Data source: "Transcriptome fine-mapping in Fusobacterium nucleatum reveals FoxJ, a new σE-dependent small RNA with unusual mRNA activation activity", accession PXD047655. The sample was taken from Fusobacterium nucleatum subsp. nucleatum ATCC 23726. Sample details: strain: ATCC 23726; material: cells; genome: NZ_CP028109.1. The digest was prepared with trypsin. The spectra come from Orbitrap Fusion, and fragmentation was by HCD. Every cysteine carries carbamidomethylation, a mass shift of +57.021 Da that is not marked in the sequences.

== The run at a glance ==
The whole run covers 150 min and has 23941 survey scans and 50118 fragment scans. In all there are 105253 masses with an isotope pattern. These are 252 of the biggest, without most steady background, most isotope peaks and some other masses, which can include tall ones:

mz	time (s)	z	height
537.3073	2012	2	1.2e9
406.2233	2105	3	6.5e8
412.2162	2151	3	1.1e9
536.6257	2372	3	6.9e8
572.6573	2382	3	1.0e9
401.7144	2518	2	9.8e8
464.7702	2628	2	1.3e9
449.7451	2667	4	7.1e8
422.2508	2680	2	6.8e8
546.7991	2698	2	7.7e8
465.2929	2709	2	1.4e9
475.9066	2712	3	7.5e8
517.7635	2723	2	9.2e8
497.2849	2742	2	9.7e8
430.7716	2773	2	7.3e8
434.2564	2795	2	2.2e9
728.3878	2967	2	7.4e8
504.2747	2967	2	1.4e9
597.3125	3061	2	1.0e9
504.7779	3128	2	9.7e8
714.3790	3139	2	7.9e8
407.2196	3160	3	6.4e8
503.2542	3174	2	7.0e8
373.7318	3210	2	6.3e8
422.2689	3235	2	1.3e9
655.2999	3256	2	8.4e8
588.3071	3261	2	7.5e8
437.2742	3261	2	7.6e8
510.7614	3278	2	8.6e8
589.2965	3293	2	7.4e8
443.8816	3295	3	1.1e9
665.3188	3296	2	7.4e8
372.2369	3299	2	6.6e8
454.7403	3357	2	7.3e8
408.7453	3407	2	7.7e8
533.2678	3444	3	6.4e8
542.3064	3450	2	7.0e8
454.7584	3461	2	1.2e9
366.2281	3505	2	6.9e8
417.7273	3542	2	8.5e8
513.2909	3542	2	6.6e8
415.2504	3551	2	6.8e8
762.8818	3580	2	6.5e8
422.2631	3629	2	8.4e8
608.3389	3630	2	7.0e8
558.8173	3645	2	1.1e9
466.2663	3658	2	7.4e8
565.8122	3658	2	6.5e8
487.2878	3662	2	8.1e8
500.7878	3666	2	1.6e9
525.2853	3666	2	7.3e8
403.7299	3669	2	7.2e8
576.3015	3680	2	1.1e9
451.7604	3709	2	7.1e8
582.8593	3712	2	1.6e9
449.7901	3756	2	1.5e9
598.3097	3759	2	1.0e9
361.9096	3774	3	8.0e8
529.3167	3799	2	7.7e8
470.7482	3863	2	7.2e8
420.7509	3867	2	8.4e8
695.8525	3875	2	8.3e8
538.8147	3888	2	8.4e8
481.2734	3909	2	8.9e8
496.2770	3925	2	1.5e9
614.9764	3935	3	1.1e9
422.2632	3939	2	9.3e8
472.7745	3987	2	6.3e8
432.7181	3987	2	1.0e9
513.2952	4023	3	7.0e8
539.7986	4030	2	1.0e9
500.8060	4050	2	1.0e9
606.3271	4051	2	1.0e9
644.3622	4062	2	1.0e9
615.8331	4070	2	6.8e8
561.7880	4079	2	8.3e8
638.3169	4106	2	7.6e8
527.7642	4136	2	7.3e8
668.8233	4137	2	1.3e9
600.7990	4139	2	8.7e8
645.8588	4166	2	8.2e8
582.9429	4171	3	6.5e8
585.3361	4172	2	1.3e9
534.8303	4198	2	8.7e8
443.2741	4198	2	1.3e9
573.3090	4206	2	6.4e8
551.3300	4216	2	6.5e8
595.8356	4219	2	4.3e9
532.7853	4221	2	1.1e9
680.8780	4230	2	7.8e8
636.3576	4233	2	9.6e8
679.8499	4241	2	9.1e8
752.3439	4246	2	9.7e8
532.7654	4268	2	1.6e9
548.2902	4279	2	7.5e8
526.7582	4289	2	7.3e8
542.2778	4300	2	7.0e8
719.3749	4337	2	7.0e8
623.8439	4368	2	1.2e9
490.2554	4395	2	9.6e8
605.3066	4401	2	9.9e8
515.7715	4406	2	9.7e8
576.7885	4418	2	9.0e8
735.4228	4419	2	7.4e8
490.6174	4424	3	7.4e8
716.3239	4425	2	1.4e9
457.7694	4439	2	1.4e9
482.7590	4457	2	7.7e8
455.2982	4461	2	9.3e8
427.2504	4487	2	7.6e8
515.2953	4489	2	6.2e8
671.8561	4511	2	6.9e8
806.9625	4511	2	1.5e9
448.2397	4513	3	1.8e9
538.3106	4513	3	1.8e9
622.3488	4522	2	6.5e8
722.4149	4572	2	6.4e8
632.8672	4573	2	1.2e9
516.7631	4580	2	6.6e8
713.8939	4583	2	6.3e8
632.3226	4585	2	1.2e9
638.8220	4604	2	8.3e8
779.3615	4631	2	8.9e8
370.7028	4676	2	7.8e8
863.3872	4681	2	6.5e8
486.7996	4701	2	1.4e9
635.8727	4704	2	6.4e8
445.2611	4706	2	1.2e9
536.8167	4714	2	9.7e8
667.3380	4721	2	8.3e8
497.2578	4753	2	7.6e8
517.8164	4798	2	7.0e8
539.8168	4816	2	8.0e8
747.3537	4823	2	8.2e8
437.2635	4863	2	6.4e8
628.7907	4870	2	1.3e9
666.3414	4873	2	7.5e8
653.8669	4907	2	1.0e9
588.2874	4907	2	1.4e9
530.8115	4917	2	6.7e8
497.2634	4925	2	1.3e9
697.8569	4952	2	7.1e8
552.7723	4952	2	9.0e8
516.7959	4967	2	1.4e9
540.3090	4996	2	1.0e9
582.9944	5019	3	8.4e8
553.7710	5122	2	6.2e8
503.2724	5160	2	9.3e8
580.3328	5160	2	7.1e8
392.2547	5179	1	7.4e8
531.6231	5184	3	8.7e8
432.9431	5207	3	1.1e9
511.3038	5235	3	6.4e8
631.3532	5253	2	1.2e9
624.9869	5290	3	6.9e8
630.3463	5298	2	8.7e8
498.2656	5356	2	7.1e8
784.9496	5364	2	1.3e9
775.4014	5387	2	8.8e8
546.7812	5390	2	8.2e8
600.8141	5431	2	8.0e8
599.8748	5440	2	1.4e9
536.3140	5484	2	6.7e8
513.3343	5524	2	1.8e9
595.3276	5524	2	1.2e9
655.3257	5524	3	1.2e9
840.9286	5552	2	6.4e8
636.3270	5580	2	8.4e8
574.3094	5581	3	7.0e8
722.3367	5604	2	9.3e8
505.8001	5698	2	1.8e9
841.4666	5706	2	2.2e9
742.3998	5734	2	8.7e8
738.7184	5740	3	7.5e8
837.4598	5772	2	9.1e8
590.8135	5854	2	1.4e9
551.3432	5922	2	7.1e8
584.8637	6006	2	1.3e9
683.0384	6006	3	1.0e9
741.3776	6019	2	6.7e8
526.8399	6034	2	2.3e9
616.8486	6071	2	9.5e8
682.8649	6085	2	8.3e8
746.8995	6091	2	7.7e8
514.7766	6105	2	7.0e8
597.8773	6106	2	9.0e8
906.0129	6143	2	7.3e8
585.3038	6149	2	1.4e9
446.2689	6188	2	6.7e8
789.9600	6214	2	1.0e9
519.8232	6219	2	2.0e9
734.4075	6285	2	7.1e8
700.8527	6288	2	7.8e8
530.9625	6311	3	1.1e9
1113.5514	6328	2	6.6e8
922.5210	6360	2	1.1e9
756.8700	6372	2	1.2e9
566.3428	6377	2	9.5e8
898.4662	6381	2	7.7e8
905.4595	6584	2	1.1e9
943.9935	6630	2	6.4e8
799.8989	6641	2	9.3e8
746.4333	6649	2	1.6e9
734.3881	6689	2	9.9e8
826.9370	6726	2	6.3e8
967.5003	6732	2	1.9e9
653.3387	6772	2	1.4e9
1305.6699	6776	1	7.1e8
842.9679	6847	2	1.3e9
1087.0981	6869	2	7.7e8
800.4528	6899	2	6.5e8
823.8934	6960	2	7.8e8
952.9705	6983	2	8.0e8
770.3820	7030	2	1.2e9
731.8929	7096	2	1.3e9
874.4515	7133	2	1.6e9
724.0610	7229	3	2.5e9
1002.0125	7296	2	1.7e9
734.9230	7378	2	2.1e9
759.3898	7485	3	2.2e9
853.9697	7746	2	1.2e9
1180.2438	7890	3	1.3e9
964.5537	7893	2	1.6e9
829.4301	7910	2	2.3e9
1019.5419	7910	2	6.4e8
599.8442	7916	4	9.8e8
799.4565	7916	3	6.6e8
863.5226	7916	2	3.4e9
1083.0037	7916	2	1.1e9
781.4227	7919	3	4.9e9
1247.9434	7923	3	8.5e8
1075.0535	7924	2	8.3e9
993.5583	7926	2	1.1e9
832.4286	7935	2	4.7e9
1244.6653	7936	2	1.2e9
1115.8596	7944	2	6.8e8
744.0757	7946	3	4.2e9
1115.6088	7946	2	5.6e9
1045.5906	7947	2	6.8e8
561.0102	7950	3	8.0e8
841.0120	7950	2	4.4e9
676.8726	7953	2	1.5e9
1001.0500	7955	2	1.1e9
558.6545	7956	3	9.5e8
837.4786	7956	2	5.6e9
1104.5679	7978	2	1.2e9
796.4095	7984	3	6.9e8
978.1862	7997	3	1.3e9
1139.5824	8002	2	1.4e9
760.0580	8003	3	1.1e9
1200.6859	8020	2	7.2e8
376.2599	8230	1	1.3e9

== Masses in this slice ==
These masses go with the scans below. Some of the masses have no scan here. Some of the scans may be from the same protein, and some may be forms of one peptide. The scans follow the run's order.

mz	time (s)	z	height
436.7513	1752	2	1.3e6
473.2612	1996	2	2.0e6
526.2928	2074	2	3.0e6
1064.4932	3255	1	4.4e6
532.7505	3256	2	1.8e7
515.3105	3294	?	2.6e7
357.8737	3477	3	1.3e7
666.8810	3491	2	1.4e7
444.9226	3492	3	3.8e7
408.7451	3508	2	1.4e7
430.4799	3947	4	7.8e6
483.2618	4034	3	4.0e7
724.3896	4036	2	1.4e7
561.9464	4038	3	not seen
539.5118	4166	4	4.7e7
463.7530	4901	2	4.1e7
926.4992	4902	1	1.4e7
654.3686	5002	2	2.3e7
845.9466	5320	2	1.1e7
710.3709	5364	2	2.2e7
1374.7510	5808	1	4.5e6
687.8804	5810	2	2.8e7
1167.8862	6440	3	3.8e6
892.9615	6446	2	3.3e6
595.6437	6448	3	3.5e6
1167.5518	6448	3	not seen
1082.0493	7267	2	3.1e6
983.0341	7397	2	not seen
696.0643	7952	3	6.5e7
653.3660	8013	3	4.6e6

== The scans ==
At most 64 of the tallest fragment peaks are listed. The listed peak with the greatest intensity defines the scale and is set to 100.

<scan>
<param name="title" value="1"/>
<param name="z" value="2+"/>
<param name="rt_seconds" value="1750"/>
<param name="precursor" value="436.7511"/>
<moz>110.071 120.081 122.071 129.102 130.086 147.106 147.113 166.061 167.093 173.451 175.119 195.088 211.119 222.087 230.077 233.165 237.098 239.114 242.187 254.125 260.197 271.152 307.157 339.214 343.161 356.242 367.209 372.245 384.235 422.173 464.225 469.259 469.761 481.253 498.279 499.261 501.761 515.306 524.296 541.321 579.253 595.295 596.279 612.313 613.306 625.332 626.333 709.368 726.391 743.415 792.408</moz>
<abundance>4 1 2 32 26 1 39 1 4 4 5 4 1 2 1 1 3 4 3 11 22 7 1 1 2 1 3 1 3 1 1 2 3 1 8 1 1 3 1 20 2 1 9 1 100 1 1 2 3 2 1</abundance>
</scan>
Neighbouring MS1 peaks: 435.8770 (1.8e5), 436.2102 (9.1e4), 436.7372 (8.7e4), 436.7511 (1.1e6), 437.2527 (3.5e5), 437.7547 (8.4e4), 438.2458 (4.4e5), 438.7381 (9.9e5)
Best hit: NRINDIK [85%]
From: Endonuclease GajA/Old nuclease/RecF-like AAA domain-containing protein (HMPREF0397_1965, D5RFI0)
Labelled peaks: y1 = 147.113 | y2 = 260.197 | b2 = 271.152 | b3 = 384.235 | b4 = 498.279 | b5 = 613.306 | b5 2+ = 307.157 | b6 = 726.391 | y1-H2O = 129.102 | y1-NH3 = 130.086 | y2-H2O = 242.187 | b2-NH3 = 254.125 | b3-NH3 = 367.209 | b4-NH3 = 481.253 | b5-H2O = 595.295 | b5-NH3 = 596.279 | b6-NH3 = 709.368 | a3 = 356.242 | int. ND = 230.077 | int. IND = 343.161 | int. RIND = 499.261

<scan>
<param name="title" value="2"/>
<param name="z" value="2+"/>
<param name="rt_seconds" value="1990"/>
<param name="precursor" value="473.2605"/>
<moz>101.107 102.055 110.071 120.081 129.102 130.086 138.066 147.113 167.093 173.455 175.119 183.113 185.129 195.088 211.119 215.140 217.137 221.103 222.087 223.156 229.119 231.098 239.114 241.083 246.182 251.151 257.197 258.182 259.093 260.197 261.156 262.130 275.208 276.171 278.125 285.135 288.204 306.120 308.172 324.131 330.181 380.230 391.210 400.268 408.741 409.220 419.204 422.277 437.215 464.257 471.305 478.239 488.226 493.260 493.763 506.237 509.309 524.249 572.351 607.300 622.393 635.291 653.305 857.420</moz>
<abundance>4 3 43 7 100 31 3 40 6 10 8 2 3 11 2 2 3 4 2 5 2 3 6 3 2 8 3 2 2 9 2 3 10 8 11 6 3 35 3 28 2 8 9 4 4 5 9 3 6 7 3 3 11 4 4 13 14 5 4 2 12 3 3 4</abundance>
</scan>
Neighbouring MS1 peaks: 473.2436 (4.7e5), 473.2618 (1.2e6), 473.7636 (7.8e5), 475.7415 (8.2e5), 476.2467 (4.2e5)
Best hit: EGHLSFKK [99%]
From: Endonuclease GajA/Old nuclease/RecF-like AAA domain-containing protein (HMPREF0397_1965, D5RFI0)
Labelled peaks: y1 = 147.113 | y2 = 275.208 | y3 = 422.277 | y4 = 509.309 | y5 = 622.393 | y6 2+ = 380.230 | y7 2+ = 408.741 | b3 = 324.131 | b4 = 437.215 | b5 = 524.249 | y1-H2O = 129.102 | y1-NH3 = 130.086 | y2-H2O = 257.197 | y2-NH3 = 258.182 | b3-H2O = 306.120 | b4-H2O = 419.204 | b5-H2O = 506.237 | b6-H2O = 653.305 | a1 = 102.055 | a4 = 409.220 | p-H2O 2+ = 464.257 | int. GH-CO = 167.093 | int. GH = 195.088 | int. HL-CO = 223.156 | int. HL = 251.151 | int. FK = 276.171 | int. GHL = 308.172 | imm. K = 101.107 | imm. H = 110.071 | imm. F = 120.081

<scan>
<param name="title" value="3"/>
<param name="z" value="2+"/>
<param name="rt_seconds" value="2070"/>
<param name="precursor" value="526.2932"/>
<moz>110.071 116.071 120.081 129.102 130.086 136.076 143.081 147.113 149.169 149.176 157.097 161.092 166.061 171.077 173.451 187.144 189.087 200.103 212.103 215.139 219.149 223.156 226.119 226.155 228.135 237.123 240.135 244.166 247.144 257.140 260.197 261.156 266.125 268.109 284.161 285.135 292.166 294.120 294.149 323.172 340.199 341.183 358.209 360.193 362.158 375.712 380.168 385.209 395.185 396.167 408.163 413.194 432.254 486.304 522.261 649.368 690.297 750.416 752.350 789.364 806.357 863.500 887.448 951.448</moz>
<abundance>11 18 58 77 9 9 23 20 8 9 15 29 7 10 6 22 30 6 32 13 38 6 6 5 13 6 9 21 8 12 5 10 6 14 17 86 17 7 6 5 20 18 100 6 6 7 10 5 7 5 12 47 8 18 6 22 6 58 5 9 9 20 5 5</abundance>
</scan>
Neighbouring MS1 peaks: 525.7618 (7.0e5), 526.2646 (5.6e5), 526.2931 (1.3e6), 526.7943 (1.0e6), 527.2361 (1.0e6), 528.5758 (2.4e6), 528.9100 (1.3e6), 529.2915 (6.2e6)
Best hit: STITYKPNK [99%]
From: Endonuclease GajA/Old nuclease/RecF-like AAA domain-containing protein (HMPREF0397_1965, D5RFI0)
Labelled peaks: y1 = 147.113 | y2 = 261.156 | y3 = 358.209 | y4 = 486.304 | y5 = 649.368 | y6 = 750.416 | y6 2+ = 375.712 | y7 = 863.500 | y7 2+ = 432.254 | b2 = 189.087 | y1-H2O = 129.102 | y1-NH3 = 130.086 | y3-H2O = 340.199 | y3-NH3 = 341.183 | b2-H2O = 171.077 | b3-H2O = 284.161 | b4-H2O = 385.209 | a2 = 161.092 | imm. Y = 136.076
Probable second peptide in the scan: VGAATEVEM[Oxidation]K (2+, m/z 525.76): b2 = 157.097 | b3 = 228.135 | y2 = 294.149 | y4 = 522.261 | y6 = 752.350 | y9 = 951.448

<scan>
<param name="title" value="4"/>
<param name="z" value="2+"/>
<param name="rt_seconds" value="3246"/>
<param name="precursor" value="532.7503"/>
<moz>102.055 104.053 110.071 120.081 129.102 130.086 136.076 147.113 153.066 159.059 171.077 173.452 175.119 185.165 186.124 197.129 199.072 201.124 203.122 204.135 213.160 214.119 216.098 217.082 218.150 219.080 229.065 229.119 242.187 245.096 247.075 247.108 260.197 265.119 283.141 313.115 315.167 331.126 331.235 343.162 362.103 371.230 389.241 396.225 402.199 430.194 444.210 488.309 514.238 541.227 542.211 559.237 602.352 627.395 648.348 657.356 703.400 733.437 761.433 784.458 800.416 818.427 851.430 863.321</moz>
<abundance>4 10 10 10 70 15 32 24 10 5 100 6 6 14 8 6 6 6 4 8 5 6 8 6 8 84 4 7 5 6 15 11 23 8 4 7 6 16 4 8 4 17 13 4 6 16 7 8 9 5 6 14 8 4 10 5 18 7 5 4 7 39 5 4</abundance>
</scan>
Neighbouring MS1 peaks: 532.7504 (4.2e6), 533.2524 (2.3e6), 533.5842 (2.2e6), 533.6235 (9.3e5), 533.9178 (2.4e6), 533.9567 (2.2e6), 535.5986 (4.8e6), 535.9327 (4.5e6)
Best hit: DMDTNVEIK [99%]
From: Endonuclease GajA/Old nuclease/RecF-like AAA domain-containing protein (HMPREF0397_1965, D5RFI0)
Labelled peaks: y1 = 147.113 | y2 = 260.197 | y3 = 389.241 | y4 = 488.309 | y5 = 602.352 | y6 = 703.400 | y7 = 818.427 | b2 = 247.075 | b3 = 362.103 | y1-H2O = 129.102 | y1-NH3 = 130.086 | y2-H2O = 242.187 | y3-H2O = 371.230 | y7-H2O = 800.416 | b2-H2O = 229.065 | a2 = 219.080 | int. DTN-H2O = 313.115 | int. TNV = 315.167 | int. DTN = 331.126 | int. NVE = 343.162 | int. DTNV = 430.194 | int. TNVE = 444.210 | imm. E = 102.055 | imm. M = 104.053

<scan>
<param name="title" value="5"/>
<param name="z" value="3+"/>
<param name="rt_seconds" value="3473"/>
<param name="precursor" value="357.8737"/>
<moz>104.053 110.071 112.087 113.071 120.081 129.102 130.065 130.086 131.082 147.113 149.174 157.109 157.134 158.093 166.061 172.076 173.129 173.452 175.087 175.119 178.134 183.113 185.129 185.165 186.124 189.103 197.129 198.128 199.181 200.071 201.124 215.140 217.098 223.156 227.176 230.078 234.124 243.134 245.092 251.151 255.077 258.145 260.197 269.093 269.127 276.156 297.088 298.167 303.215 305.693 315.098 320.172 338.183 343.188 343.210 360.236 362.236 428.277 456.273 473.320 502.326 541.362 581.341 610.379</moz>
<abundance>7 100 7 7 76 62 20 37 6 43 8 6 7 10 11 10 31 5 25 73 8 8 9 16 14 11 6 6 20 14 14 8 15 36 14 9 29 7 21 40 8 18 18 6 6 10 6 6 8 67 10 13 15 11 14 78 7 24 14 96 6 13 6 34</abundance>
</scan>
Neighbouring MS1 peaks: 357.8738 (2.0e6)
Best hit: NFSLHLGKR [99%]
From: Endonuclease GajA/Old nuclease/RecF-like AAA domain-containing protein (HMPREF0397_1965, D5RFI0)
Labelled peaks: y1 = 175.119 | y2 = 303.215 | y3 = 360.236 | y4 = 473.320 | y5 = 610.379 | y5 2+ = 305.693 | y6 2+ = 362.236 | y1-H2O = 157.109 | y1-NH3 = 158.093 | y3-NH3 = 343.210 | b2-NH3 = 245.092 | a2 = 234.124 | int. SL-CO = 173.129 | int. SL-H2O = 183.113 | int. GK = 186.124 | int. SL = 201.124 | int. LH-CO = 223.156 | int. LH = 251.151 | int. SLH-H2O = 320.172 | int. SLH = 338.183 | imm. H = 110.071 | imm. R-NH3 = 112.087 | imm. F = 120.081

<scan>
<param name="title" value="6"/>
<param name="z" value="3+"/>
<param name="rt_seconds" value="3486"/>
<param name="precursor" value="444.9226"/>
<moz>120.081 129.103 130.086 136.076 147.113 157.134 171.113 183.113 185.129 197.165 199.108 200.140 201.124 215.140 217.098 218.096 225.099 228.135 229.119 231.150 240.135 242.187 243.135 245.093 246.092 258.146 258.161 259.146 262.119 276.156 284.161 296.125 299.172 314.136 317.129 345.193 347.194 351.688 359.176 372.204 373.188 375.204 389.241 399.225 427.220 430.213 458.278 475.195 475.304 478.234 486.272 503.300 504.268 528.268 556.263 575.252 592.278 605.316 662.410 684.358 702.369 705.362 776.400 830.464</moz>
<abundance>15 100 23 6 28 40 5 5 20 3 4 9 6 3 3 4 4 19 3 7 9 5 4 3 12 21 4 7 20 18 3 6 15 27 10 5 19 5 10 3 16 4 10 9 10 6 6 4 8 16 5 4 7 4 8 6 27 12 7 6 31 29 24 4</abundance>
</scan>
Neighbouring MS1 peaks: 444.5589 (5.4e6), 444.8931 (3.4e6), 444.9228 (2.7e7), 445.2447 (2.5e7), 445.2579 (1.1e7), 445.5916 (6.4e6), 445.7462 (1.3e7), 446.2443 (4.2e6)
Best hit: KFNLKPTDLEK [99%]
From: Lon protease (lon, Q8RHK0)
Labelled peaks: y1 = 147.113 | y2 = 276.156 | y3 = 389.241 | y4 = 504.268 | y5 = 605.316 | y6 = 702.369 | y6 2+ = 351.688 | y7 = 830.464 | b4 = 503.300 | y1-H2O = 129.103 | y1-NH3 = 130.086 | y2-H2O = 258.146 | y6-H2O = 684.358 | b2-H2O = 258.161 | b2-NH3 = 259.146 | b3-H2O = 372.204 | b3-NH3 = 373.188 | b4-NH3 = 486.272 | a4 = 475.304 | int. PTD-H2O = 296.125 | int. PTD = 314.136 | int. FNL = 375.204 | int. PTDL = 427.220 | int. PTDLE = 556.263 | imm. F = 120.081
Probable second peptide in the scan: LAINMAEK (2+, m/z 445.24): b2 = 185.129 | y3 = 347.194 | y4 = 478.234 | y5 = 592.278 | y6 = 705.362 | y7 = 776.400

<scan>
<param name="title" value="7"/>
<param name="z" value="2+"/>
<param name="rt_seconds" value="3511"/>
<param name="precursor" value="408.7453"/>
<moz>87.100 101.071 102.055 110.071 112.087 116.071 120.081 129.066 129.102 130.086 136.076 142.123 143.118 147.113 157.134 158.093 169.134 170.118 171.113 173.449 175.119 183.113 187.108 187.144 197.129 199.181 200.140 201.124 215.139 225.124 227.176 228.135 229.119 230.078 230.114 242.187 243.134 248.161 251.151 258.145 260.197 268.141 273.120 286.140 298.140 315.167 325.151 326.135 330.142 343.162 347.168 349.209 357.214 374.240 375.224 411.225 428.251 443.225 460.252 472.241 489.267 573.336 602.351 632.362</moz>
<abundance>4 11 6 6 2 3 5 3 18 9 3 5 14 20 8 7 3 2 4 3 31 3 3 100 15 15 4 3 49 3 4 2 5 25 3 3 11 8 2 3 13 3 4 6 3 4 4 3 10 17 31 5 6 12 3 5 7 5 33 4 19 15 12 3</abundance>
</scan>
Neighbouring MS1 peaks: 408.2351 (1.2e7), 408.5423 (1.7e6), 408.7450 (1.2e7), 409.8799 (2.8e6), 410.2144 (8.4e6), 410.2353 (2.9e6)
Best hit: TIIDNLK [85%]
From: Conjugal transfer protein TraG (EII28_10045, A0A3P1VNH0)
Labelled peaks: y1 = 147.113 | y2 = 260.197 | y3 = 374.240 | y4 = 489.267 | y5 = 602.351 | b2 = 215.139 | y1-H2O = 129.102 | y1-NH3 = 130.086 | y2-H2O = 242.187 | y3-NH3 = 357.214 | y4-NH3 = 472.241 | b2-H2O = 197.129 | a2 = 187.144 | int. IDN = 343.162

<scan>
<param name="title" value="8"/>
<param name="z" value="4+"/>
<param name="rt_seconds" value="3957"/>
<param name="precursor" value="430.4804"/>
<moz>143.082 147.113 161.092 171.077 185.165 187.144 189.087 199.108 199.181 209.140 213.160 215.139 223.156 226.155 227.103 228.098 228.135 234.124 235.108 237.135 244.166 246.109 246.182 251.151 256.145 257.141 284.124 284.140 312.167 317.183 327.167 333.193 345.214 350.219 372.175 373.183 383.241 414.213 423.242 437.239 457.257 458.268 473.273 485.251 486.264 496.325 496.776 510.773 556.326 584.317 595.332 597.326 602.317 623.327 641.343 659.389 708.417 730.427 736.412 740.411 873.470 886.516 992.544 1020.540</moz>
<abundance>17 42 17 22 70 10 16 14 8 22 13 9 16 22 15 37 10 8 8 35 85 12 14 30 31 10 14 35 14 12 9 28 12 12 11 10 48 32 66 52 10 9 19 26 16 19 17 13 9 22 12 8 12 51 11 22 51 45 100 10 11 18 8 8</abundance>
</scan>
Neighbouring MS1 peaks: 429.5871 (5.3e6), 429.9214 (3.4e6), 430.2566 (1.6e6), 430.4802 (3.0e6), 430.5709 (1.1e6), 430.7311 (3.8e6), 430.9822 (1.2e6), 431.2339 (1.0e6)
Best hit: DRTIHLHFPEGATPK [99%]
From: Lon protease (lon, Q8RHK0)
Labelled peaks: y1 = 147.113 | y2 = 244.166 | y3 = 345.214 | y5 = 473.273 | y6 = 602.317 | b3 = 373.183 | b4 = 486.264 | b5 = 623.327 | b5 2+ = 312.167 | b6 = 736.412 | b7 = 873.470 | b7 2+ = 437.239 | b8 = 1020.540 | b8 2+ = 510.773 | y2-H2O = 226.155 | y5-H2O 2+ = 228.135 | a5 = 595.332 | a6 = 708.417 | a8 = 992.544 | int. PEG = 284.124 | int. GATP = 327.167

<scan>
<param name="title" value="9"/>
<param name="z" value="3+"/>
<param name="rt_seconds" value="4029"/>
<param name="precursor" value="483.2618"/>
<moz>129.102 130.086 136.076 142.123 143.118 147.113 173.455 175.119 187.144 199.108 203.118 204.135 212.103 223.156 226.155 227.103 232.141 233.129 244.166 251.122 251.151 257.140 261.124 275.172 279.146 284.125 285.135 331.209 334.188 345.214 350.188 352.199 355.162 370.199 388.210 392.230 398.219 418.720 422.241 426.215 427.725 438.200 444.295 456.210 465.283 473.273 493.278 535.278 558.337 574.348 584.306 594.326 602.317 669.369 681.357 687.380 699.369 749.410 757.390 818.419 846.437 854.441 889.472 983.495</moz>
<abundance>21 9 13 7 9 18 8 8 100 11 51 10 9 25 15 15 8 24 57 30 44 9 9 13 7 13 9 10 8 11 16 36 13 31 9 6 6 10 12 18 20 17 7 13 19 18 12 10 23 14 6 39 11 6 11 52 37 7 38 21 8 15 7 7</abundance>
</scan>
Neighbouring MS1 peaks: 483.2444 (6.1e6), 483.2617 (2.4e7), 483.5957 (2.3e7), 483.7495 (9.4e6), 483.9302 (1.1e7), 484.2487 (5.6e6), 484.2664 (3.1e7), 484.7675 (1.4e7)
Compared with scan 8, the neutral mass is about 271.13 Da lighter. The peaks in common include that scan's y1, y2, y3, y5 and y6. Shifted by that mass: scan 8's b5 to 352.199 (b3 here), b6 to 465.283 (b4 here), b8 to 749.410 (b6 here).
Best hit: TIHLHFPEGATPK [99%]
From: Lon protease (lon, Q8RHK0)
Labelled peaks: y1 = 147.113 | y2 = 244.166 | y3 = 345.214 | y5 = 473.273 | y6 = 602.317 | y7 = 699.369 | y7 2+ = 350.188 | y8 = 846.437 | y9 = 983.495 | b3 = 352.199 | b4 = 465.283 | b6 = 749.410 | y1-H2O = 129.102 | y1-NH3 = 130.086 | y2-H2O = 226.155 | y6-H2O = 584.306 | y7-H2O = 681.357 | b3-H2O = 334.188 | a2 = 187.144 | int. PEG = 284.125 | int. PEGA = 355.162 | int. HLH = 388.210 | int. LHF = 398.219 | int. PEGAT = 456.210 | int. HLHF = 535.278

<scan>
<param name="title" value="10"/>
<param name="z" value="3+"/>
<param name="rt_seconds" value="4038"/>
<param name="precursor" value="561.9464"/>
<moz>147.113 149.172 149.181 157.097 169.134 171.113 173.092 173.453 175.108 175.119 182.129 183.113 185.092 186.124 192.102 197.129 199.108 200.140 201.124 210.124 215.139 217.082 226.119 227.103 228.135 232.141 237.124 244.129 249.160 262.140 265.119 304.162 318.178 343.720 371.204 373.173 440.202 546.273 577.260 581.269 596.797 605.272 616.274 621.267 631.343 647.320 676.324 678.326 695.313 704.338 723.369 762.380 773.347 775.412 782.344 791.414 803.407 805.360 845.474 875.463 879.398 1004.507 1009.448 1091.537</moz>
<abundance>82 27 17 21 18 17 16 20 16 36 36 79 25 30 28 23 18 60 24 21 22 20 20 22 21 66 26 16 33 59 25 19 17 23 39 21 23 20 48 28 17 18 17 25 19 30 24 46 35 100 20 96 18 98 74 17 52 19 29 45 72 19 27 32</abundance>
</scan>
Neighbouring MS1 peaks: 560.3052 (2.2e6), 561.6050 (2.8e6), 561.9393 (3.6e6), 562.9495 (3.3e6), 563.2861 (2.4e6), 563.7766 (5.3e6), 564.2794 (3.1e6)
Best hit: QVYTTSEIGKWEDK [99%]
From: Uncharacterized protein (HMPREF0397_1345, D5RDR0)
Labelled peaks: y1 = 147.113 | y2 = 262.140 | y4 = 577.260 | y6 = 762.380 | y7 = 875.463 | y8 = 1004.507 | y9 = 1091.537 | y9 2+ = 546.273 | y10 2+ = 596.797 | b2 = 228.135 | y2-H2O = 244.129 | y3-H2O = 373.173 | b2-H2O = 210.124 | a2 = 200.140

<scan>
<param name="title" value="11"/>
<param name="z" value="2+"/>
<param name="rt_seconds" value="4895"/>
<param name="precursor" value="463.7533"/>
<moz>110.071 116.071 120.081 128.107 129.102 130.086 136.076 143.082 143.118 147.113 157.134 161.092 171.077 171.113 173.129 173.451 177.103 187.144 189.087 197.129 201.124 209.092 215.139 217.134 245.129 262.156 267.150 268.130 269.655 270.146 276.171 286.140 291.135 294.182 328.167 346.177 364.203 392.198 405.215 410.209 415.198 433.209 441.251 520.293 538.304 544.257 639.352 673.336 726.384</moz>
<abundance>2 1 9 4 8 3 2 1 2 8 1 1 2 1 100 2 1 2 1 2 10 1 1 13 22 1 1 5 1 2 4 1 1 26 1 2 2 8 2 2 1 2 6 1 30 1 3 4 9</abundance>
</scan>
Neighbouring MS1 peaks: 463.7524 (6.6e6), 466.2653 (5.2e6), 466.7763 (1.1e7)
Best hit: SLSTPFFK [99%]
From: Endonuclease GajA/Old nuclease/RecF-like AAA domain-containing protein (HMPREF0397_1965, D5RFI0)
Labelled peaks: y1 = 147.113 | y2 = 294.182 | y3 = 441.251 | y4 = 538.304 | y4 2+ = 269.655 | y5 = 639.352 | y6 = 726.384 | b2 = 201.124 | y1-H2O = 129.102 | y1-NH3 = 130.086 | y2-H2O = 276.171 | y4-H2O = 520.293 | b3-H2O = 270.146 | a2 = 173.129 | int. ST-CO = 161.092 | int. ST-H2O = 171.077 | int. ST = 189.087 | int. PF-CO = 217.134 | int. PF = 245.129 | int. STP-H2O = 268.130 | int. STP = 286.140 | int. TPF-H2O = 328.167 | int. TPF = 346.177 | int. PFF = 392.198 | int. STPF = 433.209 | imm. F = 120.081

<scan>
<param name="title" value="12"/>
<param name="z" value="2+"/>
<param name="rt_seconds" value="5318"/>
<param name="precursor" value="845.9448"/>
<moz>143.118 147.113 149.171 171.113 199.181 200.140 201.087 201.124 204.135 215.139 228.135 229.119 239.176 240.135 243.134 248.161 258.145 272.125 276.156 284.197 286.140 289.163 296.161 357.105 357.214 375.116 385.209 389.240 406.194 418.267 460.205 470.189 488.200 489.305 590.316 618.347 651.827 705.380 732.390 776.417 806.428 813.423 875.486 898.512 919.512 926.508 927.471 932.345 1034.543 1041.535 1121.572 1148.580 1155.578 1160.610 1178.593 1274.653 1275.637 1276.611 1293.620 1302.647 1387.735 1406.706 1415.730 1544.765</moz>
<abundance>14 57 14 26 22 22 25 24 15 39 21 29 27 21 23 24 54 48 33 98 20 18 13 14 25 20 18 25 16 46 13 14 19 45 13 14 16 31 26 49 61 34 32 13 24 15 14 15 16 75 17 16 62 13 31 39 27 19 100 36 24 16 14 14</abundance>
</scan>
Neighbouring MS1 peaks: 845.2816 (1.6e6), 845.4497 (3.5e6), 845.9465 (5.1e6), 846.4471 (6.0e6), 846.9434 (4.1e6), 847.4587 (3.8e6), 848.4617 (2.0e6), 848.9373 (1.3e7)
Best hit: IDSIRNNIDNFLEK [99%]
From: Endonuclease GajA/Old nuclease/RecF-like AAA domain-containing protein (HMPREF0397_1965, D5RFI0)
Labelled peaks: y1 = 147.113 | y2 = 276.156 | y3 = 389.240 | b2 = 229.119 | b7 = 813.423 | b8 = 926.508 | b9 = 1041.535 | b10 = 1155.578 | b11 = 1302.647 | b11 2+ = 651.827 | b12 = 1415.730 | b13 = 1544.765 | y2-H2O = 258.145 | a2 = 201.124 | a8 = 898.512 | a11 = 1274.653 | a12 = 1387.735

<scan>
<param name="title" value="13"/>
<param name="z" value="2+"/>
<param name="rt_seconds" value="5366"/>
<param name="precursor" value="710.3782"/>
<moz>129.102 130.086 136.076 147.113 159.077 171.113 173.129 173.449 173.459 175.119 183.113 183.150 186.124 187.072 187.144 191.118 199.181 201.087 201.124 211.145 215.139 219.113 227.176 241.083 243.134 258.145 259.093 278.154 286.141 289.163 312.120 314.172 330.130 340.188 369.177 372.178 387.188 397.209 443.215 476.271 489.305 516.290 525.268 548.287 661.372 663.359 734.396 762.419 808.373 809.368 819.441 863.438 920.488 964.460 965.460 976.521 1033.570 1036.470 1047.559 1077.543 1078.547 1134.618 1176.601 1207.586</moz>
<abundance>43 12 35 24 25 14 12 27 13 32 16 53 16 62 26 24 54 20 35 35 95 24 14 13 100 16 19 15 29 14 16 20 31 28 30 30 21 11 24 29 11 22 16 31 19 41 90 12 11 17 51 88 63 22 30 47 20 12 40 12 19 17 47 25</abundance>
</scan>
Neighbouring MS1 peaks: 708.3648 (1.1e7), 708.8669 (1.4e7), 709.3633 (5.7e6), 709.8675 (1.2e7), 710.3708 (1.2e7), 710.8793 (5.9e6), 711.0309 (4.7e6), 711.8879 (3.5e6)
Best hit: GEVTLTGTLGNVMK [99%]
From: Lon protease (lon, Q8RHK0)
Labelled peaks: y1 = 147.113 | y2 = 278.154 | y5 = 548.287 | y6 = 661.372 | y7 = 762.419 | y8 = 819.441 | y9 = 920.488 | y10 = 1033.570 | y11 = 1134.618 | b2 = 187.072 | b3 = 286.141 | b4 = 387.188 | y1-H2O = 129.102 | y1-NH3 = 130.086 | b4-H2O = 369.177 | a2 = 159.077 | a3 = 258.145
Probable second peptide in the scan: IEEALEAFNINR (2+, m/z 709.87): y1 = 175.119 | b2 = 243.134 | y2 = 289.163 | b3 = 372.178 | b4 = 443.215 | y4 = 516.290 | y5 = 663.359 | y6 = 734.396 | y7 = 863.438 | y8 = 976.521 | y9 = 1047.559 | y10 = 1176.601

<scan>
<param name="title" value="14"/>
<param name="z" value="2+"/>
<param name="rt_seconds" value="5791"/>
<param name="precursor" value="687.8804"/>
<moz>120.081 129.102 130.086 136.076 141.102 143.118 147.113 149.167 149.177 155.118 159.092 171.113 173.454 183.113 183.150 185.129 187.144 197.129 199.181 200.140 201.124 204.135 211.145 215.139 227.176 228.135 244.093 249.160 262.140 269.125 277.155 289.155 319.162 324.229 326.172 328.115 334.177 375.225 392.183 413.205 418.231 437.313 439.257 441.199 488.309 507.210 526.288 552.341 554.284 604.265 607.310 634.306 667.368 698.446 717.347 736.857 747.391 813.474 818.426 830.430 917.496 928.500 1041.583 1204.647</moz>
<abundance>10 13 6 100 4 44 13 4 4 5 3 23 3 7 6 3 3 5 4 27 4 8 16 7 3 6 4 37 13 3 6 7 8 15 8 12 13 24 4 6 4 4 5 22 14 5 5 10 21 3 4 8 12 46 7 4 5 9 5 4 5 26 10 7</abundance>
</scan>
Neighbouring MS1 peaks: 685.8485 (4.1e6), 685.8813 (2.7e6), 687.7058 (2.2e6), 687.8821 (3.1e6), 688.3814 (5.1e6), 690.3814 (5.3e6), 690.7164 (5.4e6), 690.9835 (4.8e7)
Best hit: AVYIDDPLILDK [99%]
From: Endonuclease GajA/Old nuclease/RecF-like AAA domain-containing protein (HMPREF0397_1965, D5RFI0)
Labelled peaks: y1 = 147.113 | y2 = 262.140 | y3 = 375.225 | y4 = 488.309 | y6 = 698.446 | y7 = 813.474 | y8 = 928.500 | y9 = 1041.583 | y10 = 1204.647 | b2 = 171.113 | b3 = 334.177 | y1-H2O = 129.102 | y1-NH3 = 130.086 | a2 = 143.118 | int. PL-CO = 183.150 | int. LI-CO = 199.181 | int. PL = 211.145 | int. LI = 227.176 | int. YI-CO = 249.160 | int. YI = 277.155 | int. PLI = 324.229 | int. DPL = 326.172 | int. DDP = 328.115 | int. YID = 392.183 | int. PLIL = 437.313 | int. DPLI = 439.257 | int. IDDP = 441.199 | int. YIDD = 507.210 | int. PLILD = 552.341 | imm. Y = 136.076

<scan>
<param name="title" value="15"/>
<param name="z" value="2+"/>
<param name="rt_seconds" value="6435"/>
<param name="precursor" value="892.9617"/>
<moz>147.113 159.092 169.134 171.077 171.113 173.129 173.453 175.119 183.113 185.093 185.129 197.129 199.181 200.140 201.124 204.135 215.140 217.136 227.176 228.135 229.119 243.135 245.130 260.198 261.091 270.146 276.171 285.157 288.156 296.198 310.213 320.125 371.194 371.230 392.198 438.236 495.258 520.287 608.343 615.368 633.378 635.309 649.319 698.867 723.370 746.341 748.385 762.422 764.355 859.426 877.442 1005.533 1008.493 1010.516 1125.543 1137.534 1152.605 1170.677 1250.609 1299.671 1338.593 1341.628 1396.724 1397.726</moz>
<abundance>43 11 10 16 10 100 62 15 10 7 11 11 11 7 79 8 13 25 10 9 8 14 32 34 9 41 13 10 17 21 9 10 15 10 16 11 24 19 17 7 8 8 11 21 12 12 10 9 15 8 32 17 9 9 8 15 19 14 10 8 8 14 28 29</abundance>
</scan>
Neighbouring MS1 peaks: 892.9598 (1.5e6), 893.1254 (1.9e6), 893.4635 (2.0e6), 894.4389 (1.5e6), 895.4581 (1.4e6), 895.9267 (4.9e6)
Against scan 11, the neutral mass is about 858.42 Da heavier. Recurring here: scan 11's b2 and y1. Moved by the same mass, divided by the ion's charge: that scan's y2 to 1152.605 (y9 here), y3 to 1299.671 (y10 here), y4 to 1396.724 (y11 here), y4 2+ to 698.867 (y11 2+ here).
Best hit: SLSTPFFKLEDMELK [99%]
From: Endonuclease GajA/Old nuclease/RecF-like AAA domain-containing protein (HMPREF0397_1965, D5RFI0)
Labelled peaks: y1 = 147.113 | y2 = 260.198 | y4 = 520.287 | y5 = 635.309 | y6 = 764.355 | y7 = 877.442 | y8 = 1005.533 | y9 = 1152.605 | y10 = 1299.671 | y11 = 1396.724 | y11 2+ = 698.867 | b2 = 201.124 | b3 = 288.156 | y3-H2O = 371.230 | y6-H2O = 746.341 | y7-H2O = 859.426 | b2-H2O = 183.113 | b3-H2O = 270.146 | b4-H2O = 371.194 | a2 = 173.129 | int. LE-CO = 215.140 | int. PF-CO = 217.136 | int. LE = 243.135 | int. PF = 245.130 | int. ME = 261.091 | int. FK = 276.171 | int. PFF = 392.198 | int. PFFKL = 633.378 | int. PFFKLE = 762.422 | y11 isotope = 1397.726

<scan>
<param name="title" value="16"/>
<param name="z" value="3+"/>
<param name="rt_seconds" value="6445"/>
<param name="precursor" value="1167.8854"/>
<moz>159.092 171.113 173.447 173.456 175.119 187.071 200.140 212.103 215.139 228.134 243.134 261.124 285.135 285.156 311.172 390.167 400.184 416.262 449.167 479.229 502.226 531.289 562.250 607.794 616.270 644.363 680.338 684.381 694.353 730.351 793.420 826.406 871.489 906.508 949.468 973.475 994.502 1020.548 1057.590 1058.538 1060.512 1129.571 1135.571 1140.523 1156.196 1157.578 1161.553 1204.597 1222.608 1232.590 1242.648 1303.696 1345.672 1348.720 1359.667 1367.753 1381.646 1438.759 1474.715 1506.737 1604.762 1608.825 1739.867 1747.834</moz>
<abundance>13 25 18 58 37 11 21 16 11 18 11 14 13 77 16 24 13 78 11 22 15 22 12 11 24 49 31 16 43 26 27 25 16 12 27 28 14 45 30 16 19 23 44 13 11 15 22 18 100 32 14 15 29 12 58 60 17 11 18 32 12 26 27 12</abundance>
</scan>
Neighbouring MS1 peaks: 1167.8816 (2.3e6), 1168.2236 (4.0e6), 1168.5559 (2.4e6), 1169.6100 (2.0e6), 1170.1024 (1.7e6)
Best hit: ESERNPLFSTAIEENNYFHSDNLVYDLQR isolated at M+1 [75%]; ESERNPLFSTAIEEN[Deamidated]NYFHSDNLVYDLQR [10%]; ESERNPLFSTAIEENN[Deamidated]YFHSDNLVYDLQR [5%]
From: Endonuclease GajA/Old nuclease/RecF-like AAA domain-containing protein (HMPREF0397_1965, D5RFI0)
Labelled peaks for the leading candidate: y1 = 175.119 | y3 = 416.262 | y4 = 531.289 | y5 = 694.353 | y6 = 793.420 | y7 = 906.508 | y8 = 1020.548 | y9 = 1135.571 | y10 = 1222.608 | y11 = 1359.667 | y11 2+ = 680.338 | y12 = 1506.737 | b4 = 502.226 | b5 = 616.270 | b7 = 826.406 | b8 = 973.475 | b9 = 1060.512 | b10 = 1161.553 | b11 = 1232.590 | b12 = 1345.672 | b13 = 1474.715 | y10-H2O = 1204.597 | b11-H2O 2+ = 607.794 | int. NL-CO = 200.140 | int. NP = 212.103 | int. IE-CO = 215.139 | int. NL = 228.134 | int. IE = 243.134 | int. FH = 285.135

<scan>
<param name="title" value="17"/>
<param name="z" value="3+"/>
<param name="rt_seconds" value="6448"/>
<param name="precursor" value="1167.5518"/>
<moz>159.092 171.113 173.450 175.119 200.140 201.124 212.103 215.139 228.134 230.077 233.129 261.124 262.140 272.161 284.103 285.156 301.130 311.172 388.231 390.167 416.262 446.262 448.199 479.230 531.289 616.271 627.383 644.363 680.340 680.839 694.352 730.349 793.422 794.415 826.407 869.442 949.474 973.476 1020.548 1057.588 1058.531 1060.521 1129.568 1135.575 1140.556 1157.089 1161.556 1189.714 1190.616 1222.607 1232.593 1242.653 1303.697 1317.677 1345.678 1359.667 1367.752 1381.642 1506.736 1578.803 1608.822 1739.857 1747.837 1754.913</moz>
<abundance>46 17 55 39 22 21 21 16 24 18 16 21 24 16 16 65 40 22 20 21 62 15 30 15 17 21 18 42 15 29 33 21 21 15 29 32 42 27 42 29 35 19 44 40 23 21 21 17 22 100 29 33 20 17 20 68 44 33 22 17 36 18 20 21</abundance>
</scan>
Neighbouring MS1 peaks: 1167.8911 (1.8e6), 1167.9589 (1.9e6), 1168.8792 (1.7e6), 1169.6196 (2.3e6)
Best hit: ESERNPLFSTAIEENNYFHSDNLVYDLQR [99%]
From: Endonuclease GajA/Old nuclease/RecF-like AAA domain-containing protein (HMPREF0397_1965, D5RFI0)
Labelled peaks: y1 = 175.119 | y3 = 416.262 | y4 = 531.289 | y5 = 694.352 | y6 = 793.422 | y8 = 1020.548 | y9 = 1135.575 | y10 = 1222.607 | y11 = 1359.667 | y11 2+ = 680.340 | y12 = 1506.736 | b5 = 616.271 | b7 = 826.407 | b8 = 973.476 | b10 = 1161.556 | b11 = 1232.593 | b12 = 1345.678 | a12 = 1317.677 | int. YFH = 448.199

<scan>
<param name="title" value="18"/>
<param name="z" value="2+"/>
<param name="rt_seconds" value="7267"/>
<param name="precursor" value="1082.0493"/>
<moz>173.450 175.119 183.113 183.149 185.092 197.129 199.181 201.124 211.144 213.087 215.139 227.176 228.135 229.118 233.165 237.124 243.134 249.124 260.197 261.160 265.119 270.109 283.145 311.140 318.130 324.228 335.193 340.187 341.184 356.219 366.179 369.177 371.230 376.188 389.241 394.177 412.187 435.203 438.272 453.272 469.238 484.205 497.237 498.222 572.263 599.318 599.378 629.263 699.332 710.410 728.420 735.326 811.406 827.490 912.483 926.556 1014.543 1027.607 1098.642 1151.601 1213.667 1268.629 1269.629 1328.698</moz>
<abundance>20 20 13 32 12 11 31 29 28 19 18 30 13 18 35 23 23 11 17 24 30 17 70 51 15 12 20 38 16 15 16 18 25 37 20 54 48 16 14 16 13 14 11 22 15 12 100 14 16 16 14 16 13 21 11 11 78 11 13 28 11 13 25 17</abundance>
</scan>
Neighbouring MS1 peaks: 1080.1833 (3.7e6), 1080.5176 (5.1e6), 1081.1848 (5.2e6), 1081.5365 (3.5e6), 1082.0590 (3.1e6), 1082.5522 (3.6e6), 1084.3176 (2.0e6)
Best hit: YFTYFLDDATVVEPIELK [99%]
From: Uncharacterized protein (HMPREF0397_1345, D5RDR0)
Labelled peaks: y2 = 260.197 | y3 = 389.241 | y5 = 599.378 | y6 = 728.420 | y7 = 827.490 | y8 = 926.556 | y9 = 1027.607 | y10 = 1098.642 | y11 = 1213.667 | y12 = 1328.698 | b2 = 311.140 | b3 = 412.187 | y3-H2O = 371.230 | y6-H2O = 710.410 | b3-H2O = 394.177 | a2 = 283.145 | int. EPI = 340.187 | int. IEL = 356.219 | int. FLD = 376.188 | int. PIEL = 453.272

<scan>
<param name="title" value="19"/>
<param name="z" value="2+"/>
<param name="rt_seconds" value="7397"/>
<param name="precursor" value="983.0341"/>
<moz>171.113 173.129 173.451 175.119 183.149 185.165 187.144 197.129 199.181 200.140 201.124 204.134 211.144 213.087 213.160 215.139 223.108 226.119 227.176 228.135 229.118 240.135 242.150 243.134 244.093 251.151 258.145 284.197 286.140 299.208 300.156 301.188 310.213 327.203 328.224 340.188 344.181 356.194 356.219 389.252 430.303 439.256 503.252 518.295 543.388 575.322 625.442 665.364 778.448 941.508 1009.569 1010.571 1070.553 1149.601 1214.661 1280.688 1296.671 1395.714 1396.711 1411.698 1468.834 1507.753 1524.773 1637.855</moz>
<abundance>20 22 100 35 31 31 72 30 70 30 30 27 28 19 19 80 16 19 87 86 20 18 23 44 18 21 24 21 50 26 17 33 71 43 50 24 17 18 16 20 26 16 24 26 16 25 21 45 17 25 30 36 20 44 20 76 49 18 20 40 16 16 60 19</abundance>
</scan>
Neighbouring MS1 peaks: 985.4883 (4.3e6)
Best hit: ILTIEDPIEYIFENKK [99%]
From: Twitching motility protein (pilT, D5RF97)
Labelled peaks: y3 = 389.252 | y4 = 518.295 | y5 = 665.364 | y6 = 778.448 | y7 = 941.508 | y8 = 1070.553 | y10 = 1280.688 | y11 = 1395.714 | y12 = 1524.773 | y13 = 1637.855 | b2 = 227.176 | b3 = 328.224 | b3-H2O = 310.213 | a2 = 199.181 | int. PIE = 340.188 | int. TIE = 344.181 | int. PIEY = 503.252 | y11 isotope = 1396.711

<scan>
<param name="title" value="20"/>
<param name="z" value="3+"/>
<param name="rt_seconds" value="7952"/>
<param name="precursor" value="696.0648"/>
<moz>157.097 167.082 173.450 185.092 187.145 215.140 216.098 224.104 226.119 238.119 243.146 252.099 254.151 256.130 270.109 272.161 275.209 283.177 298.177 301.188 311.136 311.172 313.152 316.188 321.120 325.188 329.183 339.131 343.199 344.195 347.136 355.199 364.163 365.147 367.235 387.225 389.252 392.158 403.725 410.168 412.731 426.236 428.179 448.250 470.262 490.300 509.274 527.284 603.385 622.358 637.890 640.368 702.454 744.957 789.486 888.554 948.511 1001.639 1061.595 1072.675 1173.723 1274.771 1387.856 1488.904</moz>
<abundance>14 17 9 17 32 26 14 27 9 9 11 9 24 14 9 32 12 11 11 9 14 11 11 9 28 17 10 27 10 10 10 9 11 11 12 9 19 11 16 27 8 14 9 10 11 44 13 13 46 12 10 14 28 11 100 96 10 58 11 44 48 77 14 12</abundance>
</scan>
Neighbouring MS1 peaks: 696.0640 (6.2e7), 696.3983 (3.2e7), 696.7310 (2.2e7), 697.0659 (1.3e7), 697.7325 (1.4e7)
Best hit: DGPSAGITITTAIVSVLTNKK [99%]
From: Lon protease (lon, Q8RHK0)
Labelled peaks: y2 = 275.209 | y3 = 389.252 | y4 = 490.300 | y5 = 603.385 | y6 = 702.454 | y7 = 789.486 | y8 = 888.554 | y9 = 1001.639 | y10 = 1072.675 | y11 = 1173.723 | y12 = 1274.771 | y12 2+ = 637.890 | y13 = 1387.856 | y14 = 1488.904 | y14 2+ = 744.957 | b3 = 270.109 | b5 = 428.179 | b3-H2O = 252.099 | b4-H2O = 339.131 | b5-H2O = 410.168 | int. PS-CO = 157.097 | int. PS-H2O = 167.082 | int. PS = 185.092 | int. IT-CO = 187.145 | int. IT = 215.140 | int. TN = 216.098 | int. PSA-H2O = 238.119 | int. NK = 243.146 | int. GIT-H2O = 254.151 | int. PSA = 256.130 | int. GIT = 272.161 | int. TIT-H2O = 298.177 | int. LTN-H2O = 311.172 | int. GPSA = 313.152 | int. TIT = 316.188 | int. LTN = 329.183 | int. AGIT = 343.199 | int. TNK = 344.195 | int. ITTA = 387.225 | int. PSAGI = 426.236 | int. PSAGIT = 527.284

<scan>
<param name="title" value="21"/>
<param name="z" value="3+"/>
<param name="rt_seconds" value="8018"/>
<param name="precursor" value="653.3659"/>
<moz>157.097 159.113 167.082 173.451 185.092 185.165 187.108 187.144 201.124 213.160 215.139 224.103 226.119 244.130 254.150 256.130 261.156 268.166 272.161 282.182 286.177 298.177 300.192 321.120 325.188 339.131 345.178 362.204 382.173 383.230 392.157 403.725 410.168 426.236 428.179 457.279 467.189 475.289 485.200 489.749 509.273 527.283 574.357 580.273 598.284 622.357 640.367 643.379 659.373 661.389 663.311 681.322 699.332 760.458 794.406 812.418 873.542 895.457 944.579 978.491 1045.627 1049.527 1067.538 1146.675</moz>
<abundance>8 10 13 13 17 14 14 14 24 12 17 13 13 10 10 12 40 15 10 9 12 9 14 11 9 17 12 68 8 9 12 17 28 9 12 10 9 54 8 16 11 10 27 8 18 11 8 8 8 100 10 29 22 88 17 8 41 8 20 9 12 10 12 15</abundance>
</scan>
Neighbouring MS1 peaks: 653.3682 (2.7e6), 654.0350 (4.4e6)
Compared with scan 20, this peptide measures about 128.10 Da lighter. Shared peaks include that scan's b5. Shifted by that mass: that scan's y3 to 261.156 (y2 here), y4 to 362.204 (y3 here), y5 to 475.289 (y4 here), y6 to 574.357 (y5 here), y7 to 661.389 (y6 here).
Best hit: DGPSAGITITTAIVSVLTNK [99%]
From: Lon protease (lon, Q8RHK0)
Labelled peaks: y2 = 261.156 | y3 = 362.204 | y4 = 475.289 | y5 = 574.357 | y6 = 661.389 | y7 = 760.458 | y8 = 873.542 | y9 = 944.579 | y10 = 1045.627 | y11 = 1146.675 | b5 = 428.179 | b6 = 485.200 | b7 = 598.284 | b8 = 699.332 | b9 = 812.418 | y2-NH3 = 244.130 | y3-NH3 = 345.178 | y4-H2O = 457.279 | y6-H2O = 643.379 | b4-H2O = 339.131 | b5-H2O = 410.168 | b6-H2O = 467.189 | b7-H2O = 580.273 | b8-H2O = 681.322 | b9-H2O = 794.406 | b10-H2O = 895.457 | b12-H2O = 1067.538 | int. PS-CO = 157.097 | int. VS-CO = 159.113 | int. PS-H2O = 167.082 | int. PS = 185.092 | int. IV-CO = 185.165 | int. VS = 187.108 | int. IT-CO = 187.144 | int. IV = 213.160 | int. IT = 215.139 | int. GIT-H2O = 254.150 | int. PSA = 256.130 | int. TAI-H2O = 268.166 | int. GIT = 272.161 | int. IVS-H2O = 282.182 | int. TAI = 286.177 | int. IVS = 300.192 | int. PSAGI = 426.236 | int. PSAGIT = 527.283

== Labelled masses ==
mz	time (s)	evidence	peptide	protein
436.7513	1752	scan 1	NRINDIK	Endonuclease GajA/Old nuclease/RecF-like AAA domain-containing protein (D5RFI0)
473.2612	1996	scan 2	EGHLSFKK	Endonuclease GajA/Old nuclease/RecF-like AAA domain-containing protein (D5RFI0)
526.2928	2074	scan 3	STITYKPNK	Endonuclease GajA/Old nuclease/RecF-like AAA domain-containing protein (D5RFI0)
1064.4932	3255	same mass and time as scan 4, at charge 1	DMDTNVEIK	Endonuclease GajA/Old nuclease/RecF-like AAA domain-containing protein (D5RFI0)
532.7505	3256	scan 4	DMDTNVEIK	Endonuclease GajA/Old nuclease/RecF-like AAA domain-containing protein (D5RFI0)
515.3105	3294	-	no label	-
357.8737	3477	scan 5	NFSLHLGKR	Endonuclease GajA/Old nuclease/RecF-like AAA domain-containing protein (D5RFI0)
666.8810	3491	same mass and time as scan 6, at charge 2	KFNLKPTDLEK	lon
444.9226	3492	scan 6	KFNLKPTDLEK	lon
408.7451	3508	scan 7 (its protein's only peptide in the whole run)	TIIDNLK	Conjugal transfer protein TraG (A0A3P1VNH0) (rests on one peptide)
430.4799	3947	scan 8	DRTIHLHFPEGATPK	lon
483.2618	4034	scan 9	TIHLHFPEGATPK	lon
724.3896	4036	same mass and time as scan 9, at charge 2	TIHLHFPEGATPK	lon
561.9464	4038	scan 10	QVYTTSEIGKWEDK	Uncharacterized protein (D5RDR0)
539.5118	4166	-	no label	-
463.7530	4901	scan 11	SLSTPFFK	Endonuclease GajA/Old nuclease/RecF-like AAA domain-containing protein (D5RFI0)
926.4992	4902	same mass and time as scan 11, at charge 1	SLSTPFFK	Endonuclease GajA/Old nuclease/RecF-like AAA domain-containing protein (D5RFI0)
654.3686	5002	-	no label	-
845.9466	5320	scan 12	IDSIRNNIDNFLEK	Endonuclease GajA/Old nuclease/RecF-like AAA domain-containing protein (D5RFI0)
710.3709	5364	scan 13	GEVTLTGTLGNVMK	lon
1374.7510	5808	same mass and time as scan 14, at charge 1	AVYIDDPLILDK	Endonuclease GajA/Old nuclease/RecF-like AAA domain-containing protein (D5RFI0)
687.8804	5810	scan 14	AVYIDDPLILDK	Endonuclease GajA/Old nuclease/RecF-like AAA domain-containing protein (D5RFI0)
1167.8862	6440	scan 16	ESERNPLFSTAIEENNYFHSDNLVYDLQR isolated at M+1 (modification uncertain)	Endonuclease GajA/Old nuclease/RecF-like AAA domain-containing protein (D5RFI0)
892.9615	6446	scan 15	SLSTPFFKLEDMELK	Endonuclease GajA/Old nuclease/RecF-like AAA domain-containing protein (D5RFI0)
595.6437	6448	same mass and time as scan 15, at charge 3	SLSTPFFKLEDMELK	Endonuclease GajA/Old nuclease/RecF-like AAA domain-containing protein (D5RFI0)
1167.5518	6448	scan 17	ESERNPLFSTAIEENNYFHSDNLVYDLQR	Endonuclease GajA/Old nuclease/RecF-like AAA domain-containing protein (D5RFI0)
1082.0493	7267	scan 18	YFTYFLDDATVVEPIELK	Uncharacterized protein (D5RDR0)
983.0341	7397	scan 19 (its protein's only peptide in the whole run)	ILTIEDPIEYIFENKK	pilT (rests on one peptide)
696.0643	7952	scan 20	DGPSAGITITTAIVSVLTNKK	lon
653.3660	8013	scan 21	DGPSAGITITTAIVSVLTNK	lon

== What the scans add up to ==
- Scans 1, 2, 3, 4, 5, 11, 12, 14, 15, 16 and 17: 10 peptides of Endonuclease GajA/Old nuclease/RecF-like AAA domain-containing protein (HMPREF0397_1965, D5RFI0). These scans cover residues 58-80, 145-151, 192-208, 219-259, 299-307 and 427-441 of its 449 residues.
- Scans 6, 8, 9, 13, 20 and 21: 6 peptides of Lon protease (lon, Q8RHK0). These scans cover residues 560-570, 616-629 and 656-691 of its 768 residues.
- Scans 10 and 18: 2 peptides of Uncharacterized protein (HMPREF0397_1345, D5RDR0). These scans cover residues 178-191 and 253-270 of its 286 residues.